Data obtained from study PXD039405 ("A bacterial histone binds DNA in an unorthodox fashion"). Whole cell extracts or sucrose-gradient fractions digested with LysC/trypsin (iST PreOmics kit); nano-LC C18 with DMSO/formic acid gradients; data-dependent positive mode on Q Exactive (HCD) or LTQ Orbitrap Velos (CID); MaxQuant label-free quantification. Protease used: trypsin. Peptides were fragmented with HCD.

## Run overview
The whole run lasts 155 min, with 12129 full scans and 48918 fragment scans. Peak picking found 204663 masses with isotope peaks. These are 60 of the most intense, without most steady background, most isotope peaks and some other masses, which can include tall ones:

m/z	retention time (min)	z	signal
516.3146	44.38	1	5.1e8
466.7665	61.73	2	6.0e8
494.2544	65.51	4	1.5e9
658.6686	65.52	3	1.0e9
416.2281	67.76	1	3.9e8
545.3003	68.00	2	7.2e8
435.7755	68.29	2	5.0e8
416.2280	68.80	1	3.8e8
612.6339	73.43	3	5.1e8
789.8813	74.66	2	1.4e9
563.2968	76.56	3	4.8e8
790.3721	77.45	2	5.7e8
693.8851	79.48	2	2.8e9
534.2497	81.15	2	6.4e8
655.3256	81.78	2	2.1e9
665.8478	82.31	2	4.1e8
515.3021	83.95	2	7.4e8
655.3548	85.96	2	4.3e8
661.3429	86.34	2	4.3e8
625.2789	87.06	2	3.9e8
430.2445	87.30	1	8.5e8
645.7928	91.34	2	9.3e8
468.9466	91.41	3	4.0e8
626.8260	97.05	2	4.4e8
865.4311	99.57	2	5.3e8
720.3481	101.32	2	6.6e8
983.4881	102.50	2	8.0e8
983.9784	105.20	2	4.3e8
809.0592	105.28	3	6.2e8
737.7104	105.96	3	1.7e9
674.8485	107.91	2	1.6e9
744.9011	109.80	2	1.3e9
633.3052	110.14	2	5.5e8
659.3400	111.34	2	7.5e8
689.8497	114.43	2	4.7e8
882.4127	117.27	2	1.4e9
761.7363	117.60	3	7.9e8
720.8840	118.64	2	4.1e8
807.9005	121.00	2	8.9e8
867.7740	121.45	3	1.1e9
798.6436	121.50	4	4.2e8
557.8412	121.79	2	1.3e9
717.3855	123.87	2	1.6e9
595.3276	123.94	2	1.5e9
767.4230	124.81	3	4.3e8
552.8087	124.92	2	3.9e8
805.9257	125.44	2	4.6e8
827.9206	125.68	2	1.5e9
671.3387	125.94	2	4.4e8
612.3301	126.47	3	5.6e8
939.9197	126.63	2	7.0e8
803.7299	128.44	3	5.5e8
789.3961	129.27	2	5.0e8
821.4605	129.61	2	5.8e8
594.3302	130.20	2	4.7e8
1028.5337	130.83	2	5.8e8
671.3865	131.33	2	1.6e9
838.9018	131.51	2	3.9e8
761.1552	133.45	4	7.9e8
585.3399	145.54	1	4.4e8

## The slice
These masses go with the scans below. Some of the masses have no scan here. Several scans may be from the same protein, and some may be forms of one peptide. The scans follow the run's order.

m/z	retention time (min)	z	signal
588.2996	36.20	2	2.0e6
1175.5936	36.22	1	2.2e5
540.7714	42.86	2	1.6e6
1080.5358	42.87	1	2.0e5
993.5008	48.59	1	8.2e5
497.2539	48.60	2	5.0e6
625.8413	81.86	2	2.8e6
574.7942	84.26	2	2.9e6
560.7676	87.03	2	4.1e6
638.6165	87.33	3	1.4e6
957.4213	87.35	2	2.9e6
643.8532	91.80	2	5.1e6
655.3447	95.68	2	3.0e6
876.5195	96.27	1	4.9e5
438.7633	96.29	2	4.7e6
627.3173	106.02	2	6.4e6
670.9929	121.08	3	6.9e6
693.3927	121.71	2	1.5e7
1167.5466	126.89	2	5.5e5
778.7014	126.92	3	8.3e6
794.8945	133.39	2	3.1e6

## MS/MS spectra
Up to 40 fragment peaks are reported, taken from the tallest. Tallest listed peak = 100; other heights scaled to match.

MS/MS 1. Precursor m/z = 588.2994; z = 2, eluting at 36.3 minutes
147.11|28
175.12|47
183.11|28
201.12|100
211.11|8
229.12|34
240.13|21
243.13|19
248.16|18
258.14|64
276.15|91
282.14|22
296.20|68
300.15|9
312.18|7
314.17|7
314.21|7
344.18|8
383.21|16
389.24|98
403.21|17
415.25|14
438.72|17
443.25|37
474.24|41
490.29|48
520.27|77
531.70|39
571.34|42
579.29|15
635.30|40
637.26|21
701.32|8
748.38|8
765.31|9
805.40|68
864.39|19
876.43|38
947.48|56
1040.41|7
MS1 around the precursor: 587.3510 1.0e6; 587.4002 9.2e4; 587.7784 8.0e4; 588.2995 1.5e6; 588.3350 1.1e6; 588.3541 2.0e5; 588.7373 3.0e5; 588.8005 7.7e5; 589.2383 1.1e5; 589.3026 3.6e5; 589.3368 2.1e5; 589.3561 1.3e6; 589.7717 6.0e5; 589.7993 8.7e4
Putative peptide: EVAAGLDHAHR (very strong, 99%)
Protein: Pkn protein (pkn, Q6MIK7)
Ions assigned:
ion	m/z
y1	175.12
a2	201.12
b2-H2O	211.11
b2	229.12
b3-H2O	282.14
b3	300.15
y2	312.18
y3	383.21
y7^2	403.21
y8^2	438.72
y9^2	474.24
y4	520.27
prec-H2O^2	579.29
y5	635.30
y6	748.38
y7	805.40
y8	876.43
y9	947.48

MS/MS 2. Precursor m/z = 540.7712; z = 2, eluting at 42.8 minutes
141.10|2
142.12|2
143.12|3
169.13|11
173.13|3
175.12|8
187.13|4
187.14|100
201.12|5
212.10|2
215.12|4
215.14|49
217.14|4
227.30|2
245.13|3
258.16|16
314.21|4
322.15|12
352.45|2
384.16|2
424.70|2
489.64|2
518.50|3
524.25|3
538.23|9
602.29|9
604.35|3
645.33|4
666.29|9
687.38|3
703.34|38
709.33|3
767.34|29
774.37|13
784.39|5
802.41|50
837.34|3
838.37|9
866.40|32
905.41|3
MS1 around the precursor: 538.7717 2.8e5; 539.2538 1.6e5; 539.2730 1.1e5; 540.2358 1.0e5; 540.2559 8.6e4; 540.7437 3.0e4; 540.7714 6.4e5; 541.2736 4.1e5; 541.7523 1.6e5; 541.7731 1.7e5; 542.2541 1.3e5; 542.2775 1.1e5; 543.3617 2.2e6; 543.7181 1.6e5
Putative peptide: TIVTQTDM(+15.99)R (very strong, 99%)
Protein: Pkn protein (pkn, Q6MIK7)
Ions assigned:
ion	m/z
internal VT-CO	173.13
y1	175.12
a2	187.14
internal VT	201.12
b2	215.14
y2-CH4SO	258.16
b3	314.21
y2	322.15
y7-H2O^2	424.70
y4	538.23
y5-CH4SO	602.29
y5	666.29
y6-CH4SO	703.34
y6	767.34
y7-CH4SO	802.41
y7	866.40

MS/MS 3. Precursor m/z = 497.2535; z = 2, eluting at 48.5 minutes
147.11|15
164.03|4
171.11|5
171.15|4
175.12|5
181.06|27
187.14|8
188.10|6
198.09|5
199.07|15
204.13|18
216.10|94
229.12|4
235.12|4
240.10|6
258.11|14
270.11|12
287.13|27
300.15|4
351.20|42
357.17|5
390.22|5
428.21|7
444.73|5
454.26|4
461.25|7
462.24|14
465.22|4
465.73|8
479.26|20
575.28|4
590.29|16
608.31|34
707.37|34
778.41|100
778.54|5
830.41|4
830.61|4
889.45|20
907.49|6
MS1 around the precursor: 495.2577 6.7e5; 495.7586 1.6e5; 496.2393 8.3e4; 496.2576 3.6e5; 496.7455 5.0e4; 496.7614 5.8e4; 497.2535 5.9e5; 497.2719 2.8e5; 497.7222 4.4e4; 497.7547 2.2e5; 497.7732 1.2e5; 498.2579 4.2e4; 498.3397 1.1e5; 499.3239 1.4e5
Putative peptide: SQAVEQFGK (very strong, 99%)
Protein: Pkn protein (pkn, Q6MIK7)
Ions assigned:
ion	m/z
y1	147.11
internal AV	171.11
a2	188.10
b2-H2O	198.09
b2-NH3	199.07
y2	204.13
b2	216.10
internal VE	229.12
internal EQ-H2O	240.10
internal EQ	258.11
b3-NH3	270.11
b3	287.13
internal AVE	300.15
y3	351.20
internal VEQ	357.17
internal QAVE	428.21
y8-H2O^2	444.73
y4-H2O	461.25
y4-NH3	462.24
y4	479.26
y5-H2O	590.29
y5	608.31
y6	707.37
y7	778.41
y8-NH3	889.45

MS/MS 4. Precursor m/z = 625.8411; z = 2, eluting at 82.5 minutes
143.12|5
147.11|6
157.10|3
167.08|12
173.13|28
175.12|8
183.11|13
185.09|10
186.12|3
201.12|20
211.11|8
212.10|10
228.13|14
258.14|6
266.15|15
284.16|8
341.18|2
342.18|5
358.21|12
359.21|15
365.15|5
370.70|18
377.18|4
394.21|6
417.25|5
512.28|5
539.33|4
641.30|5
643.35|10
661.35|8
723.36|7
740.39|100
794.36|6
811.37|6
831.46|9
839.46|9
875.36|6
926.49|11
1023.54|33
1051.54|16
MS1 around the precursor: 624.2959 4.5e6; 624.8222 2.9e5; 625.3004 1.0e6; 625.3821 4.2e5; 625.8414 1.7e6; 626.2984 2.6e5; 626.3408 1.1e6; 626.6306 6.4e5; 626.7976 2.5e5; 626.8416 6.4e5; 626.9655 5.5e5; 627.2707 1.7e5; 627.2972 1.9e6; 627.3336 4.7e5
Putative peptide: INPSVPPELER (very strong, 99%)
Protein: Pkn protein (pkn, Q6MIK7)
Ions assigned:
ion	m/z
internal PS-CO	157.10
internal PS-H2O	167.08
y1	175.12
internal PS	185.09
b2-NH3	211.11
internal NP	212.10
b2	228.13
internal PSV-H2O	266.15
internal PSV	284.16
y6^2	370.70
b4-H2O	394.21
y3	417.25
y9^2	512.28
y5	643.35
y6-NH3	723.36
y6	740.39
y7	839.46
y8	926.49
y9	1023.54

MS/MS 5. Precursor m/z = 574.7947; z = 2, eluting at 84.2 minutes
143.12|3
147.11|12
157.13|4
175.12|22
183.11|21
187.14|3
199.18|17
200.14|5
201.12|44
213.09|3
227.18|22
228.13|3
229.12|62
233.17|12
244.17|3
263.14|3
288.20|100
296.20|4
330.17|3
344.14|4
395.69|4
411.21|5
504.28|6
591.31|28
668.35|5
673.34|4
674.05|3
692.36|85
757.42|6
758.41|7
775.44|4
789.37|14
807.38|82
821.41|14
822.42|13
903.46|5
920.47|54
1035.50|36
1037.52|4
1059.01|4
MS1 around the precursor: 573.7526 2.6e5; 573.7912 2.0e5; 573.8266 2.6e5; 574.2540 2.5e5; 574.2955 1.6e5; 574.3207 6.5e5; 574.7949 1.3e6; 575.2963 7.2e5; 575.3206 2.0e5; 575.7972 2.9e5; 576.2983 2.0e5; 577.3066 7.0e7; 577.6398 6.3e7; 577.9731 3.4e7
Putative peptide: LDLDTSTDIR (moderate, 70%) or LDIDTSTDIR (very weak, 25%)
Mass alone cannot separate the I and L versions.
Protein: Pkn protein (pkn, Q6MIK7)
Ions assigned, taking the likeliest candidate:
ion	m/z
y1	175.12
a2	201.12
b2	229.12
y2	288.20
internal LDT	330.17
internal DLD	344.14
y4	504.28
y5	591.31
y6	692.36
y7-H2O	789.37
y7	807.38
y8	920.47
y9	1035.50

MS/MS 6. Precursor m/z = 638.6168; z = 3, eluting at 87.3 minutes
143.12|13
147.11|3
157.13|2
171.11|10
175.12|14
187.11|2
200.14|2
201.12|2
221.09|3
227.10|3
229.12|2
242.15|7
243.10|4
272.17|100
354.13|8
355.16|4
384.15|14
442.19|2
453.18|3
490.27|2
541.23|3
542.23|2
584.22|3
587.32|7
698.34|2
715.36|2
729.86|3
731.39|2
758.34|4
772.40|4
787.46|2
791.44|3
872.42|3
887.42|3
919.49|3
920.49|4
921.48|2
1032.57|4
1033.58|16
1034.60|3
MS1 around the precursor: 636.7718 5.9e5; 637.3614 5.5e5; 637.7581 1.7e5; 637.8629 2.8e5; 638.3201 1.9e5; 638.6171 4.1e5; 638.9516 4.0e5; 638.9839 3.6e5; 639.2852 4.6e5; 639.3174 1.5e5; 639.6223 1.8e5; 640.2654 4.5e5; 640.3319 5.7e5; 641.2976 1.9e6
Putative peptide: YGYMSPEQADGQSIDPR (very strong, 99%)
Protein: Pkn protein (pkn, Q6MIK7)
Ions assigned:
ion	m/z
y1	175.12
internal SI	201.12
b2	221.09
internal PE	227.10
internal ID	229.12
y2	272.17
internal PEQ	355.16
b3	384.15
b5-H2O	584.22
y5	587.32
y6-NH3	698.34
y6	715.36
y7	772.40
y8	887.42

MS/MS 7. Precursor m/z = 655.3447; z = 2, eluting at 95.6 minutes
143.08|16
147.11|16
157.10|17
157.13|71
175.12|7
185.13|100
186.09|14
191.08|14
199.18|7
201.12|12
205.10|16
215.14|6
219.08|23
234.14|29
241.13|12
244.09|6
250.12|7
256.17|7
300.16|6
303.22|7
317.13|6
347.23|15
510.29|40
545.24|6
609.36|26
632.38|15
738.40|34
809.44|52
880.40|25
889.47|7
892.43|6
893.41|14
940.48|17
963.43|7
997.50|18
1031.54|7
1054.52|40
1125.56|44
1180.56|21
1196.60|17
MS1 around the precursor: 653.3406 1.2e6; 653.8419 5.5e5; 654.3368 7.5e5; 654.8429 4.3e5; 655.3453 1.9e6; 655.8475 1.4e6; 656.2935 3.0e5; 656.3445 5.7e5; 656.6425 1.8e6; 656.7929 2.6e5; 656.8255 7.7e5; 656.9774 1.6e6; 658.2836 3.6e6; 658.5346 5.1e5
Putative peptide: LAAGGMAEVYLSK (very strong, 99%)
Protein: Pkn protein (pkn, Q6MIK7)
Ions assigned:
ion	m/z
internal AA	143.08
y1	147.11
a2	157.13
b2	185.13
internal AGG	186.09
internal LS	201.12
y2	234.14
b3	256.17
internal AEV	300.16
internal AGGM	317.13
y3	347.23
y4	510.29
y5	609.36
y6	738.40
y7	809.44
y8	940.48
y9	997.50
y10	1054.52
y11	1125.56
y12	1196.60

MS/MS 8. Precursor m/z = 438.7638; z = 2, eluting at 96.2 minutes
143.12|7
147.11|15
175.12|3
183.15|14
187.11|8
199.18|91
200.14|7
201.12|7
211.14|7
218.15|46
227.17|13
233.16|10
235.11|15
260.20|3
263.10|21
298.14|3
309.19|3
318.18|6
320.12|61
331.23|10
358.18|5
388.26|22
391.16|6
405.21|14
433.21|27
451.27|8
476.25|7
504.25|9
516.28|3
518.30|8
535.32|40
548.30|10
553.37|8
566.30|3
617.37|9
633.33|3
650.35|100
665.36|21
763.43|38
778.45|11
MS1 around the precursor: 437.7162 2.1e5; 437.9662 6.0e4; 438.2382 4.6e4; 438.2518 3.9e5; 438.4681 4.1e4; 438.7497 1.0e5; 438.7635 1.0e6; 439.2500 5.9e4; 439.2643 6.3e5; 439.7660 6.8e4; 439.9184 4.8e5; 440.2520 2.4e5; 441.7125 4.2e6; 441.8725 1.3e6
Putative peptide: IIDFGIAK (very strong, 99%)
Protein: Pkn protein (pkn, Q6MIK7)
Ions assigned:
ion	m/z
y1	147.11
a2	199.18
y2-H2O	200.14
y2-NH3	201.12
y2	218.15
b2	227.17
internal DF-CO	235.11
internal DF	263.10
internal FGI	318.18
internal DFG	320.12
y3	331.23
y4	388.26
internal IDFG	433.21
y5-NH3	518.30
y5	535.32
y6	650.35
y7	763.43

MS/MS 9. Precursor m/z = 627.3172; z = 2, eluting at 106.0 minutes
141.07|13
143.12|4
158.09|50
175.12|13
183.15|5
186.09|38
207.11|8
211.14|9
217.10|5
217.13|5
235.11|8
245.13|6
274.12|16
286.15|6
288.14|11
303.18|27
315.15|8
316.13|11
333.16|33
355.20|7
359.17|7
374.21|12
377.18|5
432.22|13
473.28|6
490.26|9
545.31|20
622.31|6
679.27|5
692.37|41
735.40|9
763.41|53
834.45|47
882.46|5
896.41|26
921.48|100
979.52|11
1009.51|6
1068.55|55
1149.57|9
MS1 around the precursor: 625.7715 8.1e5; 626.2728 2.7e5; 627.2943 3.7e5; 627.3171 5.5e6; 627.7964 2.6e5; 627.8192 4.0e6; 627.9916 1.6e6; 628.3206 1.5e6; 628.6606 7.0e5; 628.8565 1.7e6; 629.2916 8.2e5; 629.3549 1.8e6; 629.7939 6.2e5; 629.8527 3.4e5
Putative peptide: NAFSAAFLEQR (very strong, 99%)
Protein: Pkn protein (pkn, Q6MIK7)
Ions assigned:
ion	m/z
a2	158.09
y1	175.12
b2	186.09
internal FS-CO	207.11
internal FS-H2O	217.10
internal FS	235.11
y2-NH3	286.15
y2	303.18
b3-H2O	315.15
b3-NH3	316.13
b3	333.16
internal AFSA	377.18
y3	432.22
y4	545.31
y5	692.37
y6	763.41
y7	834.45
y8	921.48
y9	1068.55

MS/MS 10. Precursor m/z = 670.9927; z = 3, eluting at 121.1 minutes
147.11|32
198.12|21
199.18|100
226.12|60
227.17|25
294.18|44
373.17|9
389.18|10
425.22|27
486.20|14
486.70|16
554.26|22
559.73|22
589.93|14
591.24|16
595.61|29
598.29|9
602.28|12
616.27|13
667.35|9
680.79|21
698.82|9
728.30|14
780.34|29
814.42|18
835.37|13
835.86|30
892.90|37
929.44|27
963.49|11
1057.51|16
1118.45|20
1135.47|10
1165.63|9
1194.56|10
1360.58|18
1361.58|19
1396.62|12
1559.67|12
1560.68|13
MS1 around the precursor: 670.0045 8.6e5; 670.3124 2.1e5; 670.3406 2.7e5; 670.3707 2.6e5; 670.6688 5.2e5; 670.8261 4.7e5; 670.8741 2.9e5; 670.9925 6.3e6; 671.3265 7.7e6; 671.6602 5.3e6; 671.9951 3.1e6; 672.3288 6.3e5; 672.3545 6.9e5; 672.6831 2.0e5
Putative peptide: ILPQYSDHQDFIEMFK (very strong, 99%)
Protein: Pkn protein (pkn, Q6MIK7)
Ions assigned:
ion	m/z
y1	147.11
internal PQ-CO	198.12
a2	199.18
internal PQ	226.12
b2	227.17
y2	294.18
internal PQY	389.18
y3	425.22
y4	554.26
internal PQYSD	591.24
y14^3	595.61
y5	667.35
y11^2	698.82
internal PQYSDH	728.30
y12^2	780.34
y6	814.42
y13-H2O^2	835.37
y13-NH3^2	835.86
y14^2	892.90
y7	929.44
y8	1057.51
y9	1194.56
y11	1396.62
y12	1559.67
y12 M+1	1560.68

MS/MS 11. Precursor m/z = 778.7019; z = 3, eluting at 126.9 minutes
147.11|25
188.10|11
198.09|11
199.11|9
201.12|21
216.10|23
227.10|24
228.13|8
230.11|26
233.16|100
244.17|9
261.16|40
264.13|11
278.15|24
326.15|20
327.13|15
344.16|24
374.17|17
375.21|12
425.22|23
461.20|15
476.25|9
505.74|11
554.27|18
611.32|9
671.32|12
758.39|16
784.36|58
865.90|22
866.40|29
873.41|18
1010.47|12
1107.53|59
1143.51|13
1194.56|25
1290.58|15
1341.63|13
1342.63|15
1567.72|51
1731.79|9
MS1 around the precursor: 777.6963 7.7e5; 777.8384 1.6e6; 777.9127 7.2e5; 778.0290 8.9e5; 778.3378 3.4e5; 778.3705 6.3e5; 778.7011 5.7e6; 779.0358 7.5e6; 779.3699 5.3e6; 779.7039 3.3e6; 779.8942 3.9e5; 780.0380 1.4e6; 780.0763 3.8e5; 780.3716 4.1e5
Putative peptide: FLNTQYPEFSPHDFSVFMK (very strong, 99%)
Protein: Pkn protein (pkn, Q6MIK7)
Ions assigned:
ion	m/z
y1	147.11
internal NT-CO	188.10
internal NT-H2O	198.09
internal PE-CO	199.11
internal NT	216.10
internal PE	227.10
internal LN	228.13
internal TQ	230.11
a2	233.16
b2	261.16
y2	278.15
internal NTQ-H2O	326.15
internal NTQ	344.16
internal PEF	374.17
y3	425.22
internal PEFS	461.20
b4	476.25
y8^2	505.74
y9^2	554.27
y5	611.32
y11^2	671.32
y6	758.39
y13^2	784.36
y14^2	865.90
y14^2 M+1	866.40
y7	873.41
y8	1010.47
y9	1107.53
y10	1194.56
y11	1341.63
y11 M+1	1342.63
y13	1567.72

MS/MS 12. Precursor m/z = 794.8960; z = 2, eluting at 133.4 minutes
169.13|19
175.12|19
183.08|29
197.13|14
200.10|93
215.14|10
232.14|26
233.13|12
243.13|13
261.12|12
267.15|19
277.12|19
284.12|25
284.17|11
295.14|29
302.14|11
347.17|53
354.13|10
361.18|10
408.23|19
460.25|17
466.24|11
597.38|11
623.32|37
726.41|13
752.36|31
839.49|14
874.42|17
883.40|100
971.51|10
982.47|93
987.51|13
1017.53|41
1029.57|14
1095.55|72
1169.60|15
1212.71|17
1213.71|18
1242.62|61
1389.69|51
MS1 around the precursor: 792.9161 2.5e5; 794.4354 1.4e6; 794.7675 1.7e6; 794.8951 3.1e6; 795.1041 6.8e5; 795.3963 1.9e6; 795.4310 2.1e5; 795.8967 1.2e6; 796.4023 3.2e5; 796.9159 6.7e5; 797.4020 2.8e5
Putative peptide: AQFFLVMEYVEGR (very strong, 99%)
Protein: Pkn protein (pkn, Q6MIK7)
Ions assigned:
ion	m/z
y1	175.12
b2-NH3	183.08
b2	200.10
y2	232.14
internal FF-CO	267.15
internal FF	295.14
b3	347.17
y3	361.18
internal FFL	408.23
y4	460.25
y5	623.32
y6	752.36
y7	883.40
y8	982.47
y9	1095.55
y10	1242.62
y11	1389.69

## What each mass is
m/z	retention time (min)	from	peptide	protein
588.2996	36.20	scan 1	EVAAGLDHAHR	pkn
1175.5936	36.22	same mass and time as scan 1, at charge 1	EVAAGLDHAHR	pkn
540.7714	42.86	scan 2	TIVTQTDM(+15.99)R	pkn
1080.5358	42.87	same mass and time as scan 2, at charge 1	TIVTQTDM(+15.99)R	pkn
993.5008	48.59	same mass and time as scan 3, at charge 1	SQAVEQFGK	pkn
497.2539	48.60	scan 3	SQAVEQFGK	pkn
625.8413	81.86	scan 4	INPSVPPELER	pkn
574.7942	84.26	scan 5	LDLDTSTDIR (I or L uncertain)	pkn
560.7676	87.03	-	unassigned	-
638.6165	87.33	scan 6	YGYMSPEQADGQSIDPR	pkn
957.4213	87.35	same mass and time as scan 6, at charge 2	YGYMSPEQADGQSIDPR	pkn
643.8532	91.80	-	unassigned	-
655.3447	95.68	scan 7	LAAGGMAEVYLSK	pkn
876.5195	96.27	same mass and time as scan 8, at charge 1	IIDFGIAK	pkn
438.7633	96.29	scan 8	IIDFGIAK	pkn
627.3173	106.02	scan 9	NAFSAAFLEQR	pkn
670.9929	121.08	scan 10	ILPQYSDHQDFIEMFK	pkn
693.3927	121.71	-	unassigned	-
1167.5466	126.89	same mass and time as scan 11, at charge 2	FLNTQYPEFSPHDFSVFMK	pkn
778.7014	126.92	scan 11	FLNTQYPEFSPHDFSVFMK	pkn
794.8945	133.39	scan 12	AQFFLVMEYVEGR	pkn

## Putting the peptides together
- Scans 1, 2, 3, 4, 5, 6, 7, 8, 9, 10, 11 and 12: 12 peptides of Pkn protein (pkn, Q6MIK7). These scans cover residues 2-10, 17-29, 45-60, 85-97, 124-134, 166-173, 190-206, 249-259, 286-315, 334-342 and 363-372 of its 653 residues.